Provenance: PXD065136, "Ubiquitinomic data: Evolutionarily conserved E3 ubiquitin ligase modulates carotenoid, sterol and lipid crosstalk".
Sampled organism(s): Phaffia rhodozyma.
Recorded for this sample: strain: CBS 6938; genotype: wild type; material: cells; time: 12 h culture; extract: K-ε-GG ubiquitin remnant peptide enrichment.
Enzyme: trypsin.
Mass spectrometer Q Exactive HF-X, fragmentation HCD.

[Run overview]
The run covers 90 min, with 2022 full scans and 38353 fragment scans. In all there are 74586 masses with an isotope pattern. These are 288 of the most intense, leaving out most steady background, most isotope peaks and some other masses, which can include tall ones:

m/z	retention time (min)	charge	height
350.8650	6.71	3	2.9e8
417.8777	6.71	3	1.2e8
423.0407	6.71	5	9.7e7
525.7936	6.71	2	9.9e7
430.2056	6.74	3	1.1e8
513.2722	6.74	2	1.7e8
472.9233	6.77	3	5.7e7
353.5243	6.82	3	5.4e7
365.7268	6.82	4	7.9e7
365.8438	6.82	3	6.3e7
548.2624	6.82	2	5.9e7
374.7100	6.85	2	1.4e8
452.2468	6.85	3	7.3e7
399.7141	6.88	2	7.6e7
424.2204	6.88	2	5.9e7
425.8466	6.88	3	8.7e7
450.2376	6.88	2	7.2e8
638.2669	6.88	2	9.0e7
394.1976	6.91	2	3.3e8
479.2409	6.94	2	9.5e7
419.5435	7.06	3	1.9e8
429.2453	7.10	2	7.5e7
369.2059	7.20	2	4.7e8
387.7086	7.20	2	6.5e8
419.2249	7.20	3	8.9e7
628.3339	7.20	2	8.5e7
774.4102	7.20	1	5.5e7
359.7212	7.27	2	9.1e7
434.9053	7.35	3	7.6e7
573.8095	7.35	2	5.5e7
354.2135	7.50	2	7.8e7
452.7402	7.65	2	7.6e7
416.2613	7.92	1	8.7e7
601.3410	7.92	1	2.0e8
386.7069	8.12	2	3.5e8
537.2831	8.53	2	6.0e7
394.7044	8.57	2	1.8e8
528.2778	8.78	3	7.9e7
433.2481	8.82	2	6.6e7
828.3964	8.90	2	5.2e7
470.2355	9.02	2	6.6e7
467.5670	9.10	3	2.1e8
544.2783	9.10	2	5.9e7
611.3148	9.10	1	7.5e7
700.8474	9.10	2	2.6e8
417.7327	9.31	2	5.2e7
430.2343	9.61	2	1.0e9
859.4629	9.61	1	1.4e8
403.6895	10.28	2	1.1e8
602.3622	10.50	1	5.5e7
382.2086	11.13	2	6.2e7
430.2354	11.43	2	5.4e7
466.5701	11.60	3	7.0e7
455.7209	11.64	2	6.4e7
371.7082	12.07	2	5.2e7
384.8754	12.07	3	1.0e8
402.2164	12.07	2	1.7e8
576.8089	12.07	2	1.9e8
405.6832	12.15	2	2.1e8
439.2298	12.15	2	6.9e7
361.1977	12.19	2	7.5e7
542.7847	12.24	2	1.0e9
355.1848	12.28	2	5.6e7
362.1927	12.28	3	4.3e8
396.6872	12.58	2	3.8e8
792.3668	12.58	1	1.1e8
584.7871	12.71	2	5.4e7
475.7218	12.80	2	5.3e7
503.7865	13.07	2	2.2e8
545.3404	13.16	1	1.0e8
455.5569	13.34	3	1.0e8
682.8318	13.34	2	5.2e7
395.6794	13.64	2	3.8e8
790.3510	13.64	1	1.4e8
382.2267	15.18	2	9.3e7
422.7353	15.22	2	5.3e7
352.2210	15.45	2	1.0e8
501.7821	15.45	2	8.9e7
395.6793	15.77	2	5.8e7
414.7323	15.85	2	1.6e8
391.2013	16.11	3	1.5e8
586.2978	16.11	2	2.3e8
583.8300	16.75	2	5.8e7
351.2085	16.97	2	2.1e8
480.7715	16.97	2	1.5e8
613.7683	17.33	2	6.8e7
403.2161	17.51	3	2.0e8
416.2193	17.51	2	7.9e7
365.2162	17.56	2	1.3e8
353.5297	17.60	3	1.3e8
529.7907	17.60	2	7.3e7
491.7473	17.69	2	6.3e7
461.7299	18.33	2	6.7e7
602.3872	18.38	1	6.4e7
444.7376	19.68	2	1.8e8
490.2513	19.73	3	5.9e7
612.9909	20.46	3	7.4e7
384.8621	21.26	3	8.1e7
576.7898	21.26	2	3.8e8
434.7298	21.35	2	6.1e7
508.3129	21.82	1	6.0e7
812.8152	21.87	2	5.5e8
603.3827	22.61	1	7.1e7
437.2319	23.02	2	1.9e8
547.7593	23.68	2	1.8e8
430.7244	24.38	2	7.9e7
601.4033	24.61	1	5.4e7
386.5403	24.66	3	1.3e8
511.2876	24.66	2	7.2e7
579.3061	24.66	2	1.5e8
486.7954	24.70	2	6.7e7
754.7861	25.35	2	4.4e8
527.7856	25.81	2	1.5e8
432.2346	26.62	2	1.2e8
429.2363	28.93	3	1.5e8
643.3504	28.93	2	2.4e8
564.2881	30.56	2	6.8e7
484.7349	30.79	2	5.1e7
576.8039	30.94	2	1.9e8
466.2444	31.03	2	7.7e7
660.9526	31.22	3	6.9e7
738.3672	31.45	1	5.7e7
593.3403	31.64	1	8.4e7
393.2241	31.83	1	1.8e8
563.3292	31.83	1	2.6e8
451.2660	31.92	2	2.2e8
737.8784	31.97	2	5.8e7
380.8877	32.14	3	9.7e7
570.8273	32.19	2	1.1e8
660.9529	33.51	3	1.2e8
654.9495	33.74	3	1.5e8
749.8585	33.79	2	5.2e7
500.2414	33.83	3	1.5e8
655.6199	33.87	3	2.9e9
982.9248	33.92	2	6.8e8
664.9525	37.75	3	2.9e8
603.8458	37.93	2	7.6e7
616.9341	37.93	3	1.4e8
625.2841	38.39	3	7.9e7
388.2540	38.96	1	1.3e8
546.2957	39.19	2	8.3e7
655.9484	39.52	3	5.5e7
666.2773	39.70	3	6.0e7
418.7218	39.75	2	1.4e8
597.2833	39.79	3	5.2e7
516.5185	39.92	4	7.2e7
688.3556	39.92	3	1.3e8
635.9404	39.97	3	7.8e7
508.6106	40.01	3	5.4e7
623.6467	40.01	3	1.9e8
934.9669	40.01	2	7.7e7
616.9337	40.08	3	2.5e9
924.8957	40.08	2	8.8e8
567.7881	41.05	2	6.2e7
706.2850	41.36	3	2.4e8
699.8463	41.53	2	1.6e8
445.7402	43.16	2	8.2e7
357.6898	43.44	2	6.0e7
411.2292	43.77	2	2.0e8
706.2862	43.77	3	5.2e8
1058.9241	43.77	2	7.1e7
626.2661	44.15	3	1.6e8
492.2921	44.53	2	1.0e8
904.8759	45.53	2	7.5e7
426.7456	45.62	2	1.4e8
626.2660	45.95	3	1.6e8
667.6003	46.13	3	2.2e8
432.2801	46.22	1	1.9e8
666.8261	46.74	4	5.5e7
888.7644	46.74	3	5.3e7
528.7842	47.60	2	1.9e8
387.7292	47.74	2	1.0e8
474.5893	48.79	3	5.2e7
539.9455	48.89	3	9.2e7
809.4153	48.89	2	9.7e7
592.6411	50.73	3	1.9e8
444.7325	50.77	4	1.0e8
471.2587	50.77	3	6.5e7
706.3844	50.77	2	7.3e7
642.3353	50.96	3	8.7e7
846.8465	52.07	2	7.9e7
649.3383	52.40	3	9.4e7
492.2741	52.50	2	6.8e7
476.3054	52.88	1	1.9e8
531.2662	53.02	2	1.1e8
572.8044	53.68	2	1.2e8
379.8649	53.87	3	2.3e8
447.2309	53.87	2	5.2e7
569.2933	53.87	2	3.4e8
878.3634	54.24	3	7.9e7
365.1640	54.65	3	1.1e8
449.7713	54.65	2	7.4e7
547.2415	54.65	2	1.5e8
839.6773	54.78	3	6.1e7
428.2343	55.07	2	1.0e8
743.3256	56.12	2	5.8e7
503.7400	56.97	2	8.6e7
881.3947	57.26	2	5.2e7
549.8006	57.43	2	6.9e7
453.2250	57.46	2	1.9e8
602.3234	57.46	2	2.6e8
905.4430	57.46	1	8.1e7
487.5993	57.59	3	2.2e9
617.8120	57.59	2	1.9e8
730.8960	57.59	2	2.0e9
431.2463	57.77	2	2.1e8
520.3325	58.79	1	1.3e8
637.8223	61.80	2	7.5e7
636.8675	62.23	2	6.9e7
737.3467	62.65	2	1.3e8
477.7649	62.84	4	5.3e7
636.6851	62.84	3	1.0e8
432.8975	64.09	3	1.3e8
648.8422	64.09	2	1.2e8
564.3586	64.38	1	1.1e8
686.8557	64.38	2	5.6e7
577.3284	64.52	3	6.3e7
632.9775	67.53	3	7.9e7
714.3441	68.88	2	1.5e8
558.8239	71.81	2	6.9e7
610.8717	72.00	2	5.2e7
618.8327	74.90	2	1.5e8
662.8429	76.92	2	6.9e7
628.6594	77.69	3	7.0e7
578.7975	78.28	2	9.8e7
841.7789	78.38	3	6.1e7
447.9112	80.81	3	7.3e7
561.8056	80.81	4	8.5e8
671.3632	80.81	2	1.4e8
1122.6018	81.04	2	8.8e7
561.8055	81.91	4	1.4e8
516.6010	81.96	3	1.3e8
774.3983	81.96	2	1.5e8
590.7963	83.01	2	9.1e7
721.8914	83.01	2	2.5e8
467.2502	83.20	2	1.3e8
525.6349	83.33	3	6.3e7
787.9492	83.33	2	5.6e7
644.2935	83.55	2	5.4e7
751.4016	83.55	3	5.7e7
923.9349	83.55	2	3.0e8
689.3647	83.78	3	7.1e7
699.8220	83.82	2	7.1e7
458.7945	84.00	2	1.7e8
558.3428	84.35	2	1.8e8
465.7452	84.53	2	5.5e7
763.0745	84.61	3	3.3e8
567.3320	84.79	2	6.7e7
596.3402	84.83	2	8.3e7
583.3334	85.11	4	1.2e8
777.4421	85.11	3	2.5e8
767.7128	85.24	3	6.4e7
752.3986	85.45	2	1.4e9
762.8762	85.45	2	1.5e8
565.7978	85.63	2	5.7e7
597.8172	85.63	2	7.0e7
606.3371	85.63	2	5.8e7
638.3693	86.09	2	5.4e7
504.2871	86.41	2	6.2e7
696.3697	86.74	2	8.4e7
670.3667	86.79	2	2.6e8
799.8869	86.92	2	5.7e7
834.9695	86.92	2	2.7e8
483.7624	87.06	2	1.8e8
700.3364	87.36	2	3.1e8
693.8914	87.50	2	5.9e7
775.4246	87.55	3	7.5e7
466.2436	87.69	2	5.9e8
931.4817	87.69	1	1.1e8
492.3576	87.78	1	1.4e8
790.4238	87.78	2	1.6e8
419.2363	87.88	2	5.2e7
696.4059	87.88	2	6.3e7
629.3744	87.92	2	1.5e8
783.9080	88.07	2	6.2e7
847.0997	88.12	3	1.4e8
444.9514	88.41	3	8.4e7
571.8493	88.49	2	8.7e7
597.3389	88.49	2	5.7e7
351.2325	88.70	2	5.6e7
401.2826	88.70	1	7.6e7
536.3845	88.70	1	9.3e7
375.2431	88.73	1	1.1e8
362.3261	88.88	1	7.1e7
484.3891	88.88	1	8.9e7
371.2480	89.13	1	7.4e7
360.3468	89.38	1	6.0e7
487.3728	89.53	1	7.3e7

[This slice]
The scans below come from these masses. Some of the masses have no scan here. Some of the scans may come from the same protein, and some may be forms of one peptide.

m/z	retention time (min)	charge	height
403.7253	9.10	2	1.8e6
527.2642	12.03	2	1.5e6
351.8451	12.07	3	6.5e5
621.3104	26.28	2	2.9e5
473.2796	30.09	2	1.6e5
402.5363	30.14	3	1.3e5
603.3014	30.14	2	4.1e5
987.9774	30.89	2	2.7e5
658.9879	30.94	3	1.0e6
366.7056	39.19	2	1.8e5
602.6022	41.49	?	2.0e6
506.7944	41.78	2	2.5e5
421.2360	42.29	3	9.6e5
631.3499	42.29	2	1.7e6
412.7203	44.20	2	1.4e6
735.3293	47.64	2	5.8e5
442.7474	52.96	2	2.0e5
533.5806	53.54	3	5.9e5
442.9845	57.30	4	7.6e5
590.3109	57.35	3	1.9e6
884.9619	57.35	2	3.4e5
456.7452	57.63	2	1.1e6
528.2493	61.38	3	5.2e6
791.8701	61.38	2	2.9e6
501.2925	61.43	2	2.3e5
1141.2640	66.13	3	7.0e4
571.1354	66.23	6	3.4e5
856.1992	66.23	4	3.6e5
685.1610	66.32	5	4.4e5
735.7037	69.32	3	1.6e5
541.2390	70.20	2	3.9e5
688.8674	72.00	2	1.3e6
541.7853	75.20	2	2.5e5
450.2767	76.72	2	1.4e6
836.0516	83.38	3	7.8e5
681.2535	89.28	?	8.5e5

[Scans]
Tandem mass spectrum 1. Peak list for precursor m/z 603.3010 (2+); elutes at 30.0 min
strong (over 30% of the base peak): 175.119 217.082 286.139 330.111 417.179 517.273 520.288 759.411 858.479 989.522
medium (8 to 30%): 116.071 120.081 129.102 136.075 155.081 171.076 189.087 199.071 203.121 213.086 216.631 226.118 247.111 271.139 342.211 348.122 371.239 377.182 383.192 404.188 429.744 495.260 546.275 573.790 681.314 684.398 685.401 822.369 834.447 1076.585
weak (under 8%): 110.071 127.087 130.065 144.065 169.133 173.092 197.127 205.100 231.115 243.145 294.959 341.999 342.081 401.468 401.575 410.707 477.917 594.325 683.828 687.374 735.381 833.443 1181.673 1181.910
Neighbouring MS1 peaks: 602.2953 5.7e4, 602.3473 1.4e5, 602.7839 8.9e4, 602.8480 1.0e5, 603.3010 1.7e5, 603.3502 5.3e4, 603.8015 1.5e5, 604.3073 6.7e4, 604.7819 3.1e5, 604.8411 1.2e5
Top hit: DTMVK[+114.0429]LNDR
Certainty: very high, 99%
From: ubiquitinyl hydrolase 1 (A0A0F7SHM3, Phaffia rhodozyma)
Fragment assignments:
175.119,y1
189.087,a2
199.071,b2-H2O
203.121,MV-CO internal
217.082,b2
231.115,MV internal
330.111,b3-H2O
342.211,VK[+114.0429] internal
348.122,b3
404.188,y3
429.744,y6(2+)
495.260,y7(2+)
517.273,y4
759.411,y5
858.479,y6
989.522,y7

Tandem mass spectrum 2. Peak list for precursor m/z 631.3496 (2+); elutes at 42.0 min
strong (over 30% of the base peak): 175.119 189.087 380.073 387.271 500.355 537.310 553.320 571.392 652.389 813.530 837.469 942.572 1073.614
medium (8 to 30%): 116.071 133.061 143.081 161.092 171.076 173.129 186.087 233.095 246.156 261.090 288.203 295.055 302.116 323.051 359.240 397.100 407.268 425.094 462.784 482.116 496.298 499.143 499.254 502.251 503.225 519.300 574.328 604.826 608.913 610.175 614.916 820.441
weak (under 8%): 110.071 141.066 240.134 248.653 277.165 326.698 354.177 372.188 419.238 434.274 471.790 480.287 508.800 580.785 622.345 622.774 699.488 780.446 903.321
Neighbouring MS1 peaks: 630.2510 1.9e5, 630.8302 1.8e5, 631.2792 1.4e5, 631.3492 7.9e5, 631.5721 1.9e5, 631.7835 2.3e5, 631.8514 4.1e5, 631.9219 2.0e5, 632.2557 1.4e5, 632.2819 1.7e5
Top hit: STMEK[+114.0429]AIVIR
Certainty: very high, 99%
From: ubiquitinyl hydrolase 1 (A0A0F7SHM3, Phaffia rhodozyma)
Fragment assignments:
161.092,a2
171.076,b2-H2O
175.119,y1
189.087,b2
233.095,TM internal
261.090,ME internal
288.203,y2
302.116,b3-H2O
354.177,EK[+114.0429]-H2O internal
372.188,EK[+114.0429] internal
387.271,y3
407.268,y6(2+)
462.784,y7-H2O(2+)
471.790,y7(2+)
500.355,y4
503.225,MEK[+114.0429] internal
537.310,y8(2+)
571.392,y5
622.345,prec-H2O(2+)
813.530,y6
942.572,y7
1073.614,y8

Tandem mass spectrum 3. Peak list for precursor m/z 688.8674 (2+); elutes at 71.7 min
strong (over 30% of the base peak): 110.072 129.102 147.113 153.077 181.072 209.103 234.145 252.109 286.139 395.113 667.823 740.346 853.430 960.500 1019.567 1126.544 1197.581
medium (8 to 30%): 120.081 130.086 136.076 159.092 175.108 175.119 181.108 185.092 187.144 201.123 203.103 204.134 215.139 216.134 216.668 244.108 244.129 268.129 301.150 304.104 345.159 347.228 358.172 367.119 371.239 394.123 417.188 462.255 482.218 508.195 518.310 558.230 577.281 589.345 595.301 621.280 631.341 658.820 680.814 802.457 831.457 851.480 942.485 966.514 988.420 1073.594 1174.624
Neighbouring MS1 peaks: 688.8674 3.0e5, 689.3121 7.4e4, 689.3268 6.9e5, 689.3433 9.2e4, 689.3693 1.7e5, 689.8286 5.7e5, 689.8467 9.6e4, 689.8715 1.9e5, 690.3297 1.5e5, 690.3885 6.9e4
Top hit: TTTIESLGEQIGK
Certainty: very high, 99%
From: ubiquitinyl hydrolase 1 (A0A0F7SHM3, Phaffia rhodozyma)
Fragment assignments:
129.102,y1-H2O
130.086,y1-NH3
147.113,y1
175.108,a2
185.092,b2-H2O
203.103,b2
204.134,y2
286.139,b3-H2O
631.341,y6
831.457,y8
942.485,y9-H2O
960.500,y9
1174.624,y11

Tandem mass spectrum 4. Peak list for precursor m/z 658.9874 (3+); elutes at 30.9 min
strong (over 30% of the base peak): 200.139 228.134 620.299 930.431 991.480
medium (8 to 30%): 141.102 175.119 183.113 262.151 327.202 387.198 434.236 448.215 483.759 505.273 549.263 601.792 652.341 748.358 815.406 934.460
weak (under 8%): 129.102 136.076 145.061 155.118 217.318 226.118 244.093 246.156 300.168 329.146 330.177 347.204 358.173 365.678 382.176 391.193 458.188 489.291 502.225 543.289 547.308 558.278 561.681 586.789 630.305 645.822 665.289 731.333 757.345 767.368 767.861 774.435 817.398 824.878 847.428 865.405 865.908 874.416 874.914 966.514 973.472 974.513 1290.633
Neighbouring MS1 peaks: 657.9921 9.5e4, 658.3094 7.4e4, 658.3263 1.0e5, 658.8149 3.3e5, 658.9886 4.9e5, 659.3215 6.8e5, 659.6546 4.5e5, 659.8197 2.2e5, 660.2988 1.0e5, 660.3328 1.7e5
Top hit: NIVDNEGK[+114.0429]GSVQATGESR
Certainty: very high, 99%
From: Predicted E3 ubiquitin ligase (A0A0F7SJP4, Phaffia rhodozyma)
Fragment assignments:
145.061,GS internal
175.119,y1
200.139,a2
228.134,b2
244.093,NE internal
262.151,y2
300.168,GK[+114.0429] internal
327.202,b3
329.146,VDN internal
358.173,QATG internal
365.678,y7-H2O(2+)
387.198,K[+114.0429]GS internal
391.193,y3
448.215,y4
458.188,VDNE internal
549.263,y5
620.299,y6
645.822,y12(2+)
731.333,y7-NH3
748.358,y7
767.368,y14(2+)
824.878,y15(2+)
847.428,y8
865.405,y16-H2O(2+)
865.908,y16-NH3(2+)
874.416,y16(2+)
874.914,y16(2+) 13C
934.460,y9
973.472,y10-H2O
991.480,y10
1290.633,y12

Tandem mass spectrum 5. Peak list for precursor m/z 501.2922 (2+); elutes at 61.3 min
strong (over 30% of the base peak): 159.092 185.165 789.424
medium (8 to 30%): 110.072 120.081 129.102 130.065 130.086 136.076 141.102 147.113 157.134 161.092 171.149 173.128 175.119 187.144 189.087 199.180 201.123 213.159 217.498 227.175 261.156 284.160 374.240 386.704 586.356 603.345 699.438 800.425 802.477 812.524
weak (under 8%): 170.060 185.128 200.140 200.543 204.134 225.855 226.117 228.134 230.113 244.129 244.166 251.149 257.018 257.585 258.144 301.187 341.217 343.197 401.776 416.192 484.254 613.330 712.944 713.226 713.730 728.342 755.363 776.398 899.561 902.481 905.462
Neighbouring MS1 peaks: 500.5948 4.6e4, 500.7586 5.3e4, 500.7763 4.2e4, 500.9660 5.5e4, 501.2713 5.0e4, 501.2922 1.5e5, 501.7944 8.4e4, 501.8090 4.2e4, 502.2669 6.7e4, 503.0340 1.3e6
Top hit: VIWTGALNK
Certainty: high, 85%
Close rivals: something unlisted [very low, 15%]
From: ubiquitinyl hydrolase 1 (A0A0F7SHM3, Phaffia rhodozyma)
Fragment assignments:
129.102,y1-H2O
130.086,y1-NH3
147.113,y1
159.092,immonium W
185.165,a2
213.159,b2
230.113,TGA internal
244.129,y2-NH3
261.156,y2
343.197,TGAL internal
374.240,y3
386.704,y7-NH3(2+)
416.192,WTGA internal
603.345,y6
789.424,y7

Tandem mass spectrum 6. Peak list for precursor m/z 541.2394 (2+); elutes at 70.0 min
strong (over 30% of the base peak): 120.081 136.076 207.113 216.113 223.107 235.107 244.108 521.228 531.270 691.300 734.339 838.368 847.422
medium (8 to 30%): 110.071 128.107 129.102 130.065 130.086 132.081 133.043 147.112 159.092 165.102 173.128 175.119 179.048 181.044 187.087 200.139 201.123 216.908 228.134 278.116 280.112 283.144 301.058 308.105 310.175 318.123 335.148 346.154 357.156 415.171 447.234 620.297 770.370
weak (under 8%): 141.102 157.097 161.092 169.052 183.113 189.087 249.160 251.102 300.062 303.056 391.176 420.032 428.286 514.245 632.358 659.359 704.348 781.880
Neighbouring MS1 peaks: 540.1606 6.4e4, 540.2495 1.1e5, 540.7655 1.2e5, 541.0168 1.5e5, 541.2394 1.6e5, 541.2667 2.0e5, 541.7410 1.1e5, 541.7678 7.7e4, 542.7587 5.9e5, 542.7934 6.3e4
Top hit: GWFC[+57.0215]PVC[+57.0215]R
Certainty: very high, 99%
From: Predicted E3 ubiquitin ligase (A0A0F7SJP4, Phaffia rhodozyma)
Fragment assignments:
120.081,immonium F
133.043,immonium C(cam)
159.092,immonium W
175.119,y1
216.113,a2
244.108,b2
318.123,y2-NH3
335.148,y2
346.154,y5(2+)
357.156,C[+57.0215]PV internal
391.176,b3
514.245,y4-NH3
531.270,y4
691.300,y5
838.368,y6

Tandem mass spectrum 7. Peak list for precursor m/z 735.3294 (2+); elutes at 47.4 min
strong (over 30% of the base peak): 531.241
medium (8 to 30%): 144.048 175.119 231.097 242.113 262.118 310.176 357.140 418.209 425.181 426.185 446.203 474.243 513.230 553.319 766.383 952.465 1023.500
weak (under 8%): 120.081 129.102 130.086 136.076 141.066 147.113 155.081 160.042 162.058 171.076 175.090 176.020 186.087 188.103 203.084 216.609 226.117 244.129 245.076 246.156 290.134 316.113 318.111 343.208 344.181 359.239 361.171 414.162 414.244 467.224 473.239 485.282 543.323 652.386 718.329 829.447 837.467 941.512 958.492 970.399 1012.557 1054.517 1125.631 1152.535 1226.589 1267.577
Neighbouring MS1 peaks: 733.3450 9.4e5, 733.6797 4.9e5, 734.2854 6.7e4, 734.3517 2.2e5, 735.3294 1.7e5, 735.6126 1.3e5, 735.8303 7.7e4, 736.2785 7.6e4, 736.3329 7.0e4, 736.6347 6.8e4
Top hit: MADEAWGK[+114.0429]YER
Certainty: very high, 99%
From: Predicted E3 ubiquitin ligase (A0A0F7SJP4, Phaffia rhodozyma)
Fragment assignments:
136.076,immonium Y
175.090,a2
175.119,y1
203.084,b2
318.111,b3
467.224,y3
766.383,y5
952.465,y6
1023.500,y7
1152.535,y8
1267.577,y9

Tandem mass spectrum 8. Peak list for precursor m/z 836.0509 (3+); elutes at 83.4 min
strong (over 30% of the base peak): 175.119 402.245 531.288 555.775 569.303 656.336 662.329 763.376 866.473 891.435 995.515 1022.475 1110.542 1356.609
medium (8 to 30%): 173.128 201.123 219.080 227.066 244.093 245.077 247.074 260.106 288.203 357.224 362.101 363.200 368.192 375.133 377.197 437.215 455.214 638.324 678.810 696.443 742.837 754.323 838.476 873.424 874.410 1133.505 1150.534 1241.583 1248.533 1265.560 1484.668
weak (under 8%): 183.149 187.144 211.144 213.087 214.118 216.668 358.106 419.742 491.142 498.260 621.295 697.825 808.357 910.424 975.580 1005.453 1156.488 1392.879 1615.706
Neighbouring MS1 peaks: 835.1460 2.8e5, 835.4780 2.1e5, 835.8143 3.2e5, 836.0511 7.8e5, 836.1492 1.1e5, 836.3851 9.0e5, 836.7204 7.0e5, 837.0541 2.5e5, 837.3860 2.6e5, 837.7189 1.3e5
Top hit: TVRPDSPIEDMDQMQTMENIR
Certainty: very high, 99%
From: ubiquitinyl hydrolase 1 (A0A0F7SHM3, Phaffia rhodozyma)
Fragment assignments:
173.128,a2
175.119,y1
183.149,PI-CO internal
201.123,b2
211.144,PI internal
213.087,PD internal
219.080,DM-CO internal
227.066,ED-H2O internal
244.093,DQ internal
245.077,ED internal
247.074,DM internal
260.106,QM internal
288.203,y2
357.224,b3
362.101,DMD internal
368.192,b7-H2O(2+)
375.133,MDQ internal
377.197,b7(2+)
402.245,y3
437.215,y7-H2O(2+)
455.214,PIED internal
491.142,EDMD internal
498.260,b9(2+)
531.288,y4
555.775,b10(2+)
569.303,b5
621.295,b11(2+)
638.324,b6-H2O
656.336,b6
662.329,y5
678.810,b12(2+)
742.837,b13(2+)
763.376,y6
808.357,b14(2+)
838.476,a8
866.473,b8
873.424,y7-H2O
874.410,y7-NH3
891.435,y7
995.515,b9
1005.453,y8-NH3
1022.475,y8
1110.542,b10
1133.505,y9-NH3
1150.534,y9
1241.583,b11
1248.533,y10-NH3
1265.560,y10
1356.609,b12
1484.668,b13
1615.706,b14

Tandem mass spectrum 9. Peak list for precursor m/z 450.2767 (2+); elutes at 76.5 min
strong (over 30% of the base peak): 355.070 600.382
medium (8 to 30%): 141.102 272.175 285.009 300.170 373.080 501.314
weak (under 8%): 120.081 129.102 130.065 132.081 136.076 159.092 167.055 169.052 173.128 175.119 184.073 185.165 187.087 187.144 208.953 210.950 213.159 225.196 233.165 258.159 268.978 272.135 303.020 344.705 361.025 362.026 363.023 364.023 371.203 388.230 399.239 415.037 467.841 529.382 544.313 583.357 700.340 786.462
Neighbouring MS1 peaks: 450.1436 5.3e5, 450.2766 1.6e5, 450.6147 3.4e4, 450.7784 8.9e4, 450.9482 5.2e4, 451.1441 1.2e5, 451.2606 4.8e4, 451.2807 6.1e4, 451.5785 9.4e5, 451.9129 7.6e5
Top hit: LWVLVNR
Certainty: very high, 99%
From: ubiquitinyl hydrolase 1 (A0A0F7SHM3, Phaffia rhodozyma)
Fragment assignments:
159.092,immonium W
175.119,y1
272.135,y2-NH3
272.175,a2
300.170,b2
371.203,y3-NH3
388.230,y3
399.239,b3
501.314,y4
583.357,y5-NH3
600.382,y5
786.462,y6

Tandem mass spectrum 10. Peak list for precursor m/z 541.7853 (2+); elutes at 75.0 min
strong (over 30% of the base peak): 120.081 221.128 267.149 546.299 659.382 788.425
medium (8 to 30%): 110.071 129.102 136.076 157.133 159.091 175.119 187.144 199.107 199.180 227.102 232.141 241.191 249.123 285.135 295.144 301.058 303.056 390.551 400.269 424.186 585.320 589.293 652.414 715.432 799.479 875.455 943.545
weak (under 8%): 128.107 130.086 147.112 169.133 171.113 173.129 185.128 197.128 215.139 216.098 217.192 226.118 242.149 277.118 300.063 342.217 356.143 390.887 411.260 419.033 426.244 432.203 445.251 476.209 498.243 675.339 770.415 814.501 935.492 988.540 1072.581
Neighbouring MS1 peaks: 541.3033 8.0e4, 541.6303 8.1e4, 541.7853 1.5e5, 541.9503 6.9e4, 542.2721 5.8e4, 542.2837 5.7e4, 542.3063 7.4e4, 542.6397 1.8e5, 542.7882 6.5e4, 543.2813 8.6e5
Top hit: FFEITNVGR
Certainty: very high, 99%
From: ubiquitinyl hydrolase 1 (A0A0F7SHM3, Phaffia rhodozyma)
Fragment assignments:
120.081,immonium F
175.119,y1
187.144,IT-CO internal
197.128,IT-H2O internal
215.139,IT internal
216.098,TN internal
232.141,y2
249.123,FE-CO internal
267.149,a2
277.118,FE internal
295.144,b2
424.186,b3
445.251,y4
546.299,y5
659.382,y6
770.415,y7-H2O
788.425,y7
935.492,y8

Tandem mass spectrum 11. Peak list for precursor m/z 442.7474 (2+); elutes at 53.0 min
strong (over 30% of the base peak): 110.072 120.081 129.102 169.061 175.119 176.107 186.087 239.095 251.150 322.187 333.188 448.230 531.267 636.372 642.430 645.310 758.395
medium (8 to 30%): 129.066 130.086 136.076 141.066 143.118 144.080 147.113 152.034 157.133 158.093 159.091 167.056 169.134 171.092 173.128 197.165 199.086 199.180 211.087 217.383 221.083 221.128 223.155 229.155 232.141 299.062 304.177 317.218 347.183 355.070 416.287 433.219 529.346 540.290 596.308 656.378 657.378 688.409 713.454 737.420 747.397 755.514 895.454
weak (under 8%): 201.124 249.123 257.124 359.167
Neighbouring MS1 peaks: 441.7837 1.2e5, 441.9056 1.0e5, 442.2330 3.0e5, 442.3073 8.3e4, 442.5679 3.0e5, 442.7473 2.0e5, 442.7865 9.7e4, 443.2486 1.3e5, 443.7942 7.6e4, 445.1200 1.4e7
Top hit: FTGYVGLK
Certainty: very high, 98%
From: ubiquitinyl hydrolase 1 (A0A0F7SHM3, Phaffia rhodozyma)
Fragment assignments:
120.081,immonium F
129.102,y1-H2O
130.086,y1-NH3
136.076,immonium Y
147.113,y1
221.128,a2
249.123,b2
317.218,y3
416.287,y4
636.372,y6
737.420,y7

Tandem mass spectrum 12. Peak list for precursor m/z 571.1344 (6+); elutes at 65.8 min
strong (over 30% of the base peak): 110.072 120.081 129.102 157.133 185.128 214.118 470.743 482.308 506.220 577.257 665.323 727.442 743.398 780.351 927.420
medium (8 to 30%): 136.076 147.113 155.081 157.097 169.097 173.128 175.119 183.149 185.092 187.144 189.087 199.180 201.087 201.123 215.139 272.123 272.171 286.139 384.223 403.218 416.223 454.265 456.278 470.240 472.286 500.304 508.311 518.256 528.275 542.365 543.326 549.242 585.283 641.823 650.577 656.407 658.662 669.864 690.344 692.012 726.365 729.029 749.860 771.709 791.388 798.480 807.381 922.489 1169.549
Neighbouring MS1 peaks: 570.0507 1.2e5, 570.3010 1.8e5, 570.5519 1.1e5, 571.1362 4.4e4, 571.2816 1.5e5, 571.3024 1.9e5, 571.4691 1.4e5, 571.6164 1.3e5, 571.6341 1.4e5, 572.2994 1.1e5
Top hit: IALPSTK[+114.0429]PGLQQTVDGHIHASHVDHADPIPR
Certainty: low, 60%
Close rivals: something unlisted [low, 40%]
From: Predicted E3 ubiquitin ligase (A0A0F7SJP4, Phaffia rhodozyma), if the peptide is right
Fragment assignments:
110.072,immonium H
157.133,a2
175.119,y1
185.128,b2
272.123,VDG internal
272.171,y2
286.139,PST internal
403.218,y7(2+)
482.308,y4
528.275,PSTK[+114.0429] internal
692.012,y19(3+)
726.365,y13(2+)

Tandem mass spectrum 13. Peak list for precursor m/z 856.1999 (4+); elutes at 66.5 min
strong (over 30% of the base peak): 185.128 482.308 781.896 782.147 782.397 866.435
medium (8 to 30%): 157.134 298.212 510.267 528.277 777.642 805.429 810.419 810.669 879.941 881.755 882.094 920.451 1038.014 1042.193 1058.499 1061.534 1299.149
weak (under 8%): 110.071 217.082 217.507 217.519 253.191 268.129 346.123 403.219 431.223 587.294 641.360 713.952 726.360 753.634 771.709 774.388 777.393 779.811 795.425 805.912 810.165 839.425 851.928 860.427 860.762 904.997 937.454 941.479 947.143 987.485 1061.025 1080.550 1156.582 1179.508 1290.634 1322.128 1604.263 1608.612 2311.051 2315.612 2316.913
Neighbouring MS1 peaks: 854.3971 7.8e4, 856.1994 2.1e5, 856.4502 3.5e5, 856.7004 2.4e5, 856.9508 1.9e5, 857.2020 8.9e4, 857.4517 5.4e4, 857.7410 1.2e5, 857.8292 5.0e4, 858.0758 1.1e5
Top hit: IALPSTK[+114.0429]PGLQQTVDGHIHASHVDHADPIPR
Certainty: high, 90%
From: Predicted E3 ubiquitin ligase (A0A0F7SJP4, Phaffia rhodozyma)
Fragment assignments:
110.071,immonium H
157.134,a2
185.128,b2
298.212,b3
403.219,y7(2+)
431.223,STK[+114.0429] internal
482.308,y4
510.267,y9(2+)
528.277,PSTK[+114.0429] internal
726.360,y13(2+)
774.388,y14-NH3(2+)
781.896,y28(4+)
782.147,y28(4+) 13C
782.397,y28(4+) 13C2
805.429,y7
810.165,y29(4+)
810.419,y29(4+) 13C
810.669,y29(4+) 13C2
866.435,y24(3+)
879.941,y16(2+)
920.451,y8
937.454,y17(2+)
947.143,y25(3+)
1042.193,y28(3+)
1156.582,y10
1290.634,y24-NH3(2+)
1299.149,y24(2+)

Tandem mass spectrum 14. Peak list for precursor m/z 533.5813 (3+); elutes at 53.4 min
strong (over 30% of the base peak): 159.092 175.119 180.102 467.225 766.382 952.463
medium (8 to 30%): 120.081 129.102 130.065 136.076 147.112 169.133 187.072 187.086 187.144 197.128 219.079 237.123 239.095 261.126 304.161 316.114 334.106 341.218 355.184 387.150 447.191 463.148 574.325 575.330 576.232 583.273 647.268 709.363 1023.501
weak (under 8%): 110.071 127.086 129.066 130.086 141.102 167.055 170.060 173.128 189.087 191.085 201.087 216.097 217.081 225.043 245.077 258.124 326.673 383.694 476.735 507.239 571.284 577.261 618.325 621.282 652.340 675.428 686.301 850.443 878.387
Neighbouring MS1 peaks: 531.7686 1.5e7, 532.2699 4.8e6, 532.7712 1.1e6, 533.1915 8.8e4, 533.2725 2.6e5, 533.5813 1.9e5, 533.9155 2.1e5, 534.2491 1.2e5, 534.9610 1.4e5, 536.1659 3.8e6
Compared with scan 7, this peptide measures about 129.08 Da heavier. Shared peaks include scan 7's y1, y3, y5, y6 and y7. Moved by the same mass: scan 7's b3 to 447.191 (b4 here).
Top hit: LM[+15.9949]ADEAWGK[+114.0429]YER
Certainty: very high, 99%
From: Predicted E3 ubiquitin ligase (A0A0F7SJP4, Phaffia rhodozyma)
Fragment assignments:
136.076,immonium Y
159.092,immonium W
175.119,y1
187.072,AD internal
191.085,M[+15.9949]A-CO internal
197.128,b2-CH4SO
201.087,EA internal
217.081,DE-CO internal
219.079,M[+15.9949]A internal
245.077,DE internal
258.124,AW internal
261.126,b2
304.161,y2
316.114,ADE internal
334.106,M[+15.9949]AD internal
355.184,y4(2+)
383.694,y5(2+)
387.150,ADEA internal
447.191,b4
463.148,M[+15.9949]ADE internal
467.225,y3
476.735,y6(2+)
576.232,b5
583.273,b6-CH4SO
647.268,b6
709.363,y4
766.382,y5
952.463,y6
1023.501,y7

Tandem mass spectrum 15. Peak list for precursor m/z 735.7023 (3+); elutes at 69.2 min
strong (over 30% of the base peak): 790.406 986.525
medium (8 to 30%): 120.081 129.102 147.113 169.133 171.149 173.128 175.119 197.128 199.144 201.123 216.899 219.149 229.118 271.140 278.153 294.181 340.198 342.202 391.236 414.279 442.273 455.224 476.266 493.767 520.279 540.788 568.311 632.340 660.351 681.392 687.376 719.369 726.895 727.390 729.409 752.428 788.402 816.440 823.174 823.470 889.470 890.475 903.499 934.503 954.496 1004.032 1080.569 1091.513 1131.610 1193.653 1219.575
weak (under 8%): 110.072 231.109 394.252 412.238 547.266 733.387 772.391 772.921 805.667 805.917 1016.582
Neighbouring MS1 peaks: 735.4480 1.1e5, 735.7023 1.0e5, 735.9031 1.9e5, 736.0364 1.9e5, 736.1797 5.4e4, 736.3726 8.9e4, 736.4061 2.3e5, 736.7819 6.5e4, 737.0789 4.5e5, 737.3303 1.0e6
Top hit: VFYHLQTSDQPVGTNELTR
Certainty: very high, 99%
From: ubiquitinyl hydrolase 1 (A0A0F7SHM3, Phaffia rhodozyma)
Fragment assignments:
110.072,immonium H
120.081,immonium F
175.119,y1
219.149,a2
493.767,y9(2+)
547.266,b4
632.340,y5
660.351,b5
733.387,y6
772.391,y7-H2O
788.402,b6
790.406,y7
986.525,y9
1091.513,b9
1219.575,b10

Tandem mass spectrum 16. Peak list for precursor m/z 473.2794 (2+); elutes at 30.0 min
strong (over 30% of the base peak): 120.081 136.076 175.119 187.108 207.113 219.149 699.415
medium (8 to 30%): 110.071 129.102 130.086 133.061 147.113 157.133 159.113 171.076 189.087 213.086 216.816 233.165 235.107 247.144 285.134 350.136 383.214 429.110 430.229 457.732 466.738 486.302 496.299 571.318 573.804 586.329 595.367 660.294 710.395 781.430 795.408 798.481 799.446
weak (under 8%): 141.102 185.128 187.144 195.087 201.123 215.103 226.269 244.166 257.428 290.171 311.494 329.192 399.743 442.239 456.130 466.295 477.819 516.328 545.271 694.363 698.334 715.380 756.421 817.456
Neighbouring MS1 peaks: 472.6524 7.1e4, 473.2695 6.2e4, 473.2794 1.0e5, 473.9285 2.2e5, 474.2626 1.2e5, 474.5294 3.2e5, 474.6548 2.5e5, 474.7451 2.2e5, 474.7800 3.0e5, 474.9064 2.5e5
Top hit: FVLRPGEK
Certainty: very high, 99%
From: ubiquitinyl hydrolase 1 (A0A0F7SHM3, Phaffia rhodozyma)
Fragment assignments:
120.081,immonium F
129.102,y1-H2O
130.086,y1-NH3
147.113,y1
219.149,a2
247.144,b2
399.743,y7(2+)
430.229,y4
516.328,b4
586.329,y5
595.367,b5-H2O
699.415,y6
781.430,b7-H2O
798.481,y7
799.446,b7

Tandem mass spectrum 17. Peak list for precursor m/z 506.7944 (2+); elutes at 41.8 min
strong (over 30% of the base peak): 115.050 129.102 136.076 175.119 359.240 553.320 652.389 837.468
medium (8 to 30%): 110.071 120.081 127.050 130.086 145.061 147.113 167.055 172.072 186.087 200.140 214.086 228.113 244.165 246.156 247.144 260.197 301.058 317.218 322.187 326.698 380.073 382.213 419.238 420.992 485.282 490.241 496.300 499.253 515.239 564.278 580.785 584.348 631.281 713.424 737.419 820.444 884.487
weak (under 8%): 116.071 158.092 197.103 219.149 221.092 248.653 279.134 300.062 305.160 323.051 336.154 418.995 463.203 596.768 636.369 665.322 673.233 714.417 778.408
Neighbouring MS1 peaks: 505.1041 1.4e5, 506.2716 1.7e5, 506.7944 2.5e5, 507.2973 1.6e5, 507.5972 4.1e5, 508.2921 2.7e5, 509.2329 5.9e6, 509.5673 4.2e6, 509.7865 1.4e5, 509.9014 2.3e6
Relative to scan 11, this peptide measures about 128.09 Da heavier. Shared peaks include scan 11's y1, y3, y6 and y7.
Top hit: KFTGYVGLK
Certainty: high, 90%
From: ubiquitinyl hydrolase 1 (A0A0F7SHM3, Phaffia rhodozyma)
Fragment assignments:
120.081,immonium F
129.102,y1-H2O
130.086,y1-NH3
136.076,immonium Y
147.113,y1
260.197,y2
317.218,y3
636.369,y6
737.419,y7
884.487,y8

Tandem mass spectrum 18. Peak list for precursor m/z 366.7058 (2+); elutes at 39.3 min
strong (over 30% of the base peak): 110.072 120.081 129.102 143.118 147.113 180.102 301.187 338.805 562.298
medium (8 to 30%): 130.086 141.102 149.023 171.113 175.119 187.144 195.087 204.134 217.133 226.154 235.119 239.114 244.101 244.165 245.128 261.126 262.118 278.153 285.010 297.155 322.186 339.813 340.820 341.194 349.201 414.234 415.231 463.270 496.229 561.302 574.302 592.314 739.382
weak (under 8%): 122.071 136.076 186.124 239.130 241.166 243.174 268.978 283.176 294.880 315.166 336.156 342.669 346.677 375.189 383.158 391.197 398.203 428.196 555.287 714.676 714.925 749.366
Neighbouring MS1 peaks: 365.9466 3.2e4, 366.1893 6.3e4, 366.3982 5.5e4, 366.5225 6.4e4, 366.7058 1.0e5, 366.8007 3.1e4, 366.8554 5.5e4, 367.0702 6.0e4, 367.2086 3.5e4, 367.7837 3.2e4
Top hit: GLFNPGK
Certainty: high, 85%
Close rivals: something unlisted [very low, 15%]
From: D-lactate dehydrogenase (cytochrome) (A0A0F7SK17, Phaffia rhodozyma)
Fragment assignments:
120.081,immonium F
129.102,y1-H2O
130.086,y1-NH3
143.118,a2
147.113,y1
171.113,b2
186.124,y2-H2O
204.134,y2
283.176,y3-H2O
301.187,y3
398.203,y4-NH3
415.231,y4
562.298,y5

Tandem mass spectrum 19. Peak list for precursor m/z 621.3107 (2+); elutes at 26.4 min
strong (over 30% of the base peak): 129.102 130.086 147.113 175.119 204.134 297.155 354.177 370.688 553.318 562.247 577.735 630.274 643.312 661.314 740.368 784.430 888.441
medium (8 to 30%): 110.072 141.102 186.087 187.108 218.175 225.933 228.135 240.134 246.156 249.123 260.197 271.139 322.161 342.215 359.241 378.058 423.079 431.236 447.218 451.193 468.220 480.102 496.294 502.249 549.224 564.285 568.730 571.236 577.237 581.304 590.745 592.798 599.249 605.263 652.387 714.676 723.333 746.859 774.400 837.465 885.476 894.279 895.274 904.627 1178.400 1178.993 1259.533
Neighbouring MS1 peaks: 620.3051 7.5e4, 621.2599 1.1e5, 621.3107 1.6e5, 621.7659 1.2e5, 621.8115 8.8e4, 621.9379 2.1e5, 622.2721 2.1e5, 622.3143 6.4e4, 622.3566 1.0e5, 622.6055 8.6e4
Top hit: [-17.0265]-QK[+114.0429]NIVDNEGK
Certainty: very high, 99%
From: Predicted E3 ubiquitin ligase (A0A0F7SJP4, Phaffia rhodozyma)
Fragment assignments:
129.102,y1-H2O
130.086,y1-NH3
147.113,y1
187.108,y2-NH3
204.134,y2
354.177,b2
447.218,y4
451.193,b3-NH3
468.220,b3
562.247,y5
581.304,b4
661.314,y6
774.400,y7
888.441,y8

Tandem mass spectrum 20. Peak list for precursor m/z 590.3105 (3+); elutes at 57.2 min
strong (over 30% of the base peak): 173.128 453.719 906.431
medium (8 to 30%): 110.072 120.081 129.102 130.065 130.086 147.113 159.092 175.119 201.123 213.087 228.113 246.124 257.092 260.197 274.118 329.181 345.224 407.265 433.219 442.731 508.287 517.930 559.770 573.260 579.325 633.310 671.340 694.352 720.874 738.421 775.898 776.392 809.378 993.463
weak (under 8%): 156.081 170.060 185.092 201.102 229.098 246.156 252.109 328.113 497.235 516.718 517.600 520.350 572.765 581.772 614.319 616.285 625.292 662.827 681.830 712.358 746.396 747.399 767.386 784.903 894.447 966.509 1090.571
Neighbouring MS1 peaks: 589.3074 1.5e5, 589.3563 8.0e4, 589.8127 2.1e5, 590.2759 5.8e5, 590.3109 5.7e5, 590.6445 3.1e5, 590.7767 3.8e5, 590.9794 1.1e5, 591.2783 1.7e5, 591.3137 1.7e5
Top hit: SLQVNHNTHSMIFLK
Certainty: very high, 99%
From: ubiquitinyl hydrolase 1 (A0A0F7SHM3, Phaffia rhodozyma)
Fragment assignments:
110.072,immonium H
120.081,immonium F
129.102,y1-H2O
130.086,y1-NH3
147.113,y1
173.128,a2
201.123,b2
260.197,y2
329.181,b3
407.265,y3
520.350,y4
559.770,b10(2+)
614.319,y10(2+)
616.285,b11-H2O(2+)
625.292,b11(2+)
662.827,y11-NH3(2+)
671.340,y11(2+)
681.830,b12(2+)
712.358,y12-NH3(2+)
720.874,y12(2+)
738.421,y6
775.898,y13-H2O(2+)
776.392,y13-NH3(2+)
784.903,y13(2+)
894.447,b8
1090.571,y9
Probable co-eluting peptide: WSPDDAYVAR (2+), giving y1 175.119, y2 246.156, b2 274.118, y3 345.224, y4 508.287, y5 579.325, y6 694.352, y7 809.378, y8 906.431, y9 993.463

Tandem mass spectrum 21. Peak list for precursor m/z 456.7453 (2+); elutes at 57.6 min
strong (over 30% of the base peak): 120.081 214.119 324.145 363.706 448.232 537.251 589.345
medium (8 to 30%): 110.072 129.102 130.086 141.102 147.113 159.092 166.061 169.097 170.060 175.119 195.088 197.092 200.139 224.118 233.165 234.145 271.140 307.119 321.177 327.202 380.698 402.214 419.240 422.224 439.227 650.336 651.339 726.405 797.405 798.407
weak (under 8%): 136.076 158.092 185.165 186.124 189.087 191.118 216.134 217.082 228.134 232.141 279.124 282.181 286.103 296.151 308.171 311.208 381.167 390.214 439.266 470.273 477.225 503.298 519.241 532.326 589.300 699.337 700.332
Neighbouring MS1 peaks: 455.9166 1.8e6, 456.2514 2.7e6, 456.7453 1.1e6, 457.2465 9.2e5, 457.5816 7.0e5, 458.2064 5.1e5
Top hit: WHGIPFR
Certainty: very high, 99%
From: ubiquitinyl hydrolase 1 (A0A0F7SHM3, Phaffia rhodozyma)
Fragment assignments:
110.072,immonium H
120.081,immonium F
158.092,y1-NH3
159.092,immonium W
175.119,y1
195.088,HG internal
308.171,HGI internal
324.145,b2
363.706,y6(2+)
381.167,b3
402.214,y3-NH3
419.240,y3
448.232,prec-NH3(2+)
532.326,y4
589.345,y5
726.405,y6

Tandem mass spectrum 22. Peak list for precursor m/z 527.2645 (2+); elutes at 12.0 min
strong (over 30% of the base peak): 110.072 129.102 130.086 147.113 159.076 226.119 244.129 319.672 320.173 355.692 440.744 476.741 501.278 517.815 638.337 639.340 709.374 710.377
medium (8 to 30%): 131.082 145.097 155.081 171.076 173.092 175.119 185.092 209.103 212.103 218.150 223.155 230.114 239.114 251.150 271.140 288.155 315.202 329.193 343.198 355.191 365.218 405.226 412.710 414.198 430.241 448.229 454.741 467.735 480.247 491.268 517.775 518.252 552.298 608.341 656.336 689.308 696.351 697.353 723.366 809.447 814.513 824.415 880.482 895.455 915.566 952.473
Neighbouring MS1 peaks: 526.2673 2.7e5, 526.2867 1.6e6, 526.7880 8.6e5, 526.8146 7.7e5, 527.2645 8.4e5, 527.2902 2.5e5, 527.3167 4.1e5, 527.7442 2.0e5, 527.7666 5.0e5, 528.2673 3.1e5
Top hit: TGATDKDFAK
Certainty: very high, 99%
From: ubiquitinyl hydrolase 1 (A0A0F7SHM3, Phaffia rhodozyma)
Fragment assignments:
129.102,y1-H2O
130.086,y1-NH3
131.082,a2
147.113,y1
159.076,b2
212.103,b3-H2O
218.150,y2
230.114,b3
365.218,y3
412.710,y7(2+)
448.229,y8(2+)
467.735,y9-H2O(2+)
476.741,y9(2+)
480.247,y4
608.341,y5
689.308,b7
723.366,y6
824.415,y7
895.455,y8
952.473,y9

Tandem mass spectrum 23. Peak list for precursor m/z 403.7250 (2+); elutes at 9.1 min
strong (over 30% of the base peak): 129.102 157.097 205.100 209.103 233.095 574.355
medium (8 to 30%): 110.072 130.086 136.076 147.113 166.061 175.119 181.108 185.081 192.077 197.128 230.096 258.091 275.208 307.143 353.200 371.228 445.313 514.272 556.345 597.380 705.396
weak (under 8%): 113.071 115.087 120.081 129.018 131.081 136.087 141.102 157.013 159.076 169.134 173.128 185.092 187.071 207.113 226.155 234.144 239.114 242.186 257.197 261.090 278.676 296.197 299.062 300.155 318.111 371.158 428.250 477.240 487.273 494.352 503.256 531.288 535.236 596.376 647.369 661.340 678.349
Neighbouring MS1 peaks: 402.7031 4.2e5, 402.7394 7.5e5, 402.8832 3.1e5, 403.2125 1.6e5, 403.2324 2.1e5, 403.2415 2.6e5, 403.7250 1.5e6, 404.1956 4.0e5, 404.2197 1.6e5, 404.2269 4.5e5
Top hit: TMEGIKK
Certainty: very high, 99%
From: D-lactate dehydrogenase (cytochrome) (A0A0F7SK17, Phaffia rhodozyma)
Fragment assignments:
129.102,y1-H2O
130.086,y1-NH3
147.113,y1
205.100,a2
233.095,b2
257.197,y2-H2O
275.208,y2
278.676,y5-H2O(2+)
300.155,EGI internal
318.111,MEG internal
353.200,y6(2+)
428.250,EGIK internal
445.313,y4
556.345,y5-H2O
574.355,y5
705.396,y6

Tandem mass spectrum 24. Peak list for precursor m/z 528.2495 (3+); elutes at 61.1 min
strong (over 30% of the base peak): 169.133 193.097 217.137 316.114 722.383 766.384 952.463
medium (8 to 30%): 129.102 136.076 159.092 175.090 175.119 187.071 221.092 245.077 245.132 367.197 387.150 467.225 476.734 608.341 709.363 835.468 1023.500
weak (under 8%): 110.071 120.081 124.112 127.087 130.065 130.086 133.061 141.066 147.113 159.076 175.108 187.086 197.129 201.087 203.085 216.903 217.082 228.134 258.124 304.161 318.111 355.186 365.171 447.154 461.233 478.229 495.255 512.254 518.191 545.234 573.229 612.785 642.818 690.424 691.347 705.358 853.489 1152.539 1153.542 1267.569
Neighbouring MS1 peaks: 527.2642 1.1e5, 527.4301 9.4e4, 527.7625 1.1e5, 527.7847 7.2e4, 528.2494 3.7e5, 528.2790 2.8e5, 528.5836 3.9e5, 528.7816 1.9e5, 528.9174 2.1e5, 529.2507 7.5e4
Against scan 14, this peptide measures about 16.00 Da lighter. The peaks in common include that scan's y2, y3, y4, y4(2+), y5, y6, y6(2+) and y7. Shifted by that mass: that scan's b2 to 245.132.
Top hit: LMADEAWGK[+114.0429]YER
Certainty: very high, 99%
From: Predicted E3 ubiquitin ligase (A0A0F7SJP4, Phaffia rhodozyma)
Fragment assignments:
136.076,immonium Y
159.076,AD-CO internal
159.092,immonium W
175.090,MA-CO internal
175.119,y1
187.071,AD internal
201.087,EA internal
203.085,MA internal
217.082,DE-CO internal
217.137,a2
245.077,DE internal
245.132,b2
258.124,AW internal
304.161,y2
316.114,ADE internal
318.111,MAD internal
355.186,y4(2+)
387.150,ADEA internal
447.154,MADE internal
467.225,y3
476.734,y6(2+)
512.254,y7(2+)
691.347,y4-H2O
709.363,y4
766.384,y5
952.463,y6
1023.500,y7
1152.539,y8
1153.542,y8 13C
1267.569,y9
Probable co-eluting peptide: GYINLQGYK (2+), giving y1 147.113, b2 221.092, y3 367.197, y4 495.255, y5 608.341, y6 722.383, y7 835.468

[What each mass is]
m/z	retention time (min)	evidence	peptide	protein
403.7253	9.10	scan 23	TMEGIKK	D-lactate dehydrogenase (cytochrome) (A0A0F7SK17)
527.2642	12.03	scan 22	TGATDKDFAK	ubiquitinyl hydrolase 1 (A0A0F7SHM3)
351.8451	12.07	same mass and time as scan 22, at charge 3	TGATDKDFAK	ubiquitinyl hydrolase 1 (A0A0F7SHM3)
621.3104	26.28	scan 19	[-17.0265]-QK[+114.0429]NIVDNEGK	Predicted E3 ubiquitin ligase (A0A0F7SJP4)
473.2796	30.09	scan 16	FVLRPGEK	ubiquitinyl hydrolase 1 (A0A0F7SHM3)
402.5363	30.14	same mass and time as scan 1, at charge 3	DTMVK[+114.0429]LNDR	ubiquitinyl hydrolase 1 (A0A0F7SHM3)
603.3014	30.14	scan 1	DTMVK[+114.0429]LNDR	ubiquitinyl hydrolase 1 (A0A0F7SHM3)
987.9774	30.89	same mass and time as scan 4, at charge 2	NIVDNEGK[+114.0429]GSVQATGESR	Predicted E3 ubiquitin ligase (A0A0F7SJP4)
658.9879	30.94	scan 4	NIVDNEGK[+114.0429]GSVQATGESR	Predicted E3 ubiquitin ligase (A0A0F7SJP4)
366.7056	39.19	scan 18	GLFNPGK	D-lactate dehydrogenase (cytochrome) (A0A0F7SK17)
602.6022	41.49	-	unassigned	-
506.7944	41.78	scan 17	KFTGYVGLK	ubiquitinyl hydrolase 1 (A0A0F7SHM3)
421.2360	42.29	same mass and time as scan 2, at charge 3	STMEK[+114.0429]AIVIR	ubiquitinyl hydrolase 1 (A0A0F7SHM3)
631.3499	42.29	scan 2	STMEK[+114.0429]AIVIR	ubiquitinyl hydrolase 1 (A0A0F7SHM3)
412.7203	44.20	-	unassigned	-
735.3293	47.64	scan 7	MADEAWGK[+114.0429]YER	Predicted E3 ubiquitin ligase (A0A0F7SJP4)
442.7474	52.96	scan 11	FTGYVGLK	ubiquitinyl hydrolase 1 (A0A0F7SHM3)
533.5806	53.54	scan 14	LM[+15.9949]ADEAWGK[+114.0429]YER	Predicted E3 ubiquitin ligase (A0A0F7SJP4)
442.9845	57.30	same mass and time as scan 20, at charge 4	SLQVNHNTHSMIFLK	ubiquitinyl hydrolase 1 (A0A0F7SHM3)
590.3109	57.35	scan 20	SLQVNHNTHSMIFLK	ubiquitinyl hydrolase 1 (A0A0F7SHM3)
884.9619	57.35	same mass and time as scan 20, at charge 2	SLQVNHNTHSMIFLK	ubiquitinyl hydrolase 1 (A0A0F7SHM3)
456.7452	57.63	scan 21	WHGIPFR	ubiquitinyl hydrolase 1 (A0A0F7SHM3)
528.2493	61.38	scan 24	LMADEAWGK[+114.0429]YER	Predicted E3 ubiquitin ligase (A0A0F7SJP4)
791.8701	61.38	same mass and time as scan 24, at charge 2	LMADEAWGK[+114.0429]YER	Predicted E3 ubiquitin ligase (A0A0F7SJP4)
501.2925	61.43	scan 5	VIWTGALNK	ubiquitinyl hydrolase 1 (A0A0F7SHM3)
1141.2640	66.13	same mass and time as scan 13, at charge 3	IALPSTK[+114.0429]PGLQQTVDGHIHASHVDHADPIPR	Predicted E3 ubiquitin ligase (A0A0F7SJP4)
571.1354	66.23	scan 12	IALPSTK[+114.0429]PGLQQTVDGHIHASHVDHADPIPR (uncertain)	Predicted E3 ubiquitin ligase (A0A0F7SJP4), if the peptide is right
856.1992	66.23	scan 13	IALPSTK[+114.0429]PGLQQTVDGHIHASHVDHADPIPR	Predicted E3 ubiquitin ligase (A0A0F7SJP4)
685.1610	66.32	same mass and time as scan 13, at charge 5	IALPSTK[+114.0429]PGLQQTVDGHIHASHVDHADPIPR	Predicted E3 ubiquitin ligase (A0A0F7SJP4)
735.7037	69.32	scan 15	VFYHLQTSDQPVGTNELTR	ubiquitinyl hydrolase 1 (A0A0F7SHM3)
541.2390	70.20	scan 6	GWFC[+57.0215]PVC[+57.0215]R	Predicted E3 ubiquitin ligase (A0A0F7SJP4)
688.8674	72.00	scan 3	TTTIESLGEQIGK	ubiquitinyl hydrolase 1 (A0A0F7SHM3)
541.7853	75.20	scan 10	FFEITNVGR	ubiquitinyl hydrolase 1 (A0A0F7SHM3)
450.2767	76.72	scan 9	LWVLVNR	ubiquitinyl hydrolase 1 (A0A0F7SHM3)
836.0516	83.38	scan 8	TVRPDSPIEDMDQMQTMENIR	ubiquitinyl hydrolase 1 (A0A0F7SHM3)
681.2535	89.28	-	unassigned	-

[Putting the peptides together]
- Scans 1, 2, 3, 5, 8, 9, 10, 11, 15, 16, 17, 20, 21 and 22: 14 peptides of ubiquitinyl hydrolase 1 (A0A0F7SHM3, Phaffia rhodozyma). These scans cover residues 204-212, 258-276, 411-419, 634-640, 644-664, 687-701, 910-918, 930-942, 956-964, 1016-1030, 1042-1051 and 1101-1110 of its 1110 residues.
- Scans 4, 6, 7, 13, 14, 19 and 24: 6 peptides of Predicted E3 ubiquitin ligase (A0A0F7SJP4, Phaffia rhodozyma). These scans cover residues 224-235, 245-264, 545-552 and 561-591 of its 671 residues. Scan 12 may belong here too.
- Scans 18 and 23: 2 peptides of D-lactate dehydrogenase (cytochrome) (A0A0F7SK17, Phaffia rhodozyma). These scans cover residues 545-551 and 557-563 of its 574 residues.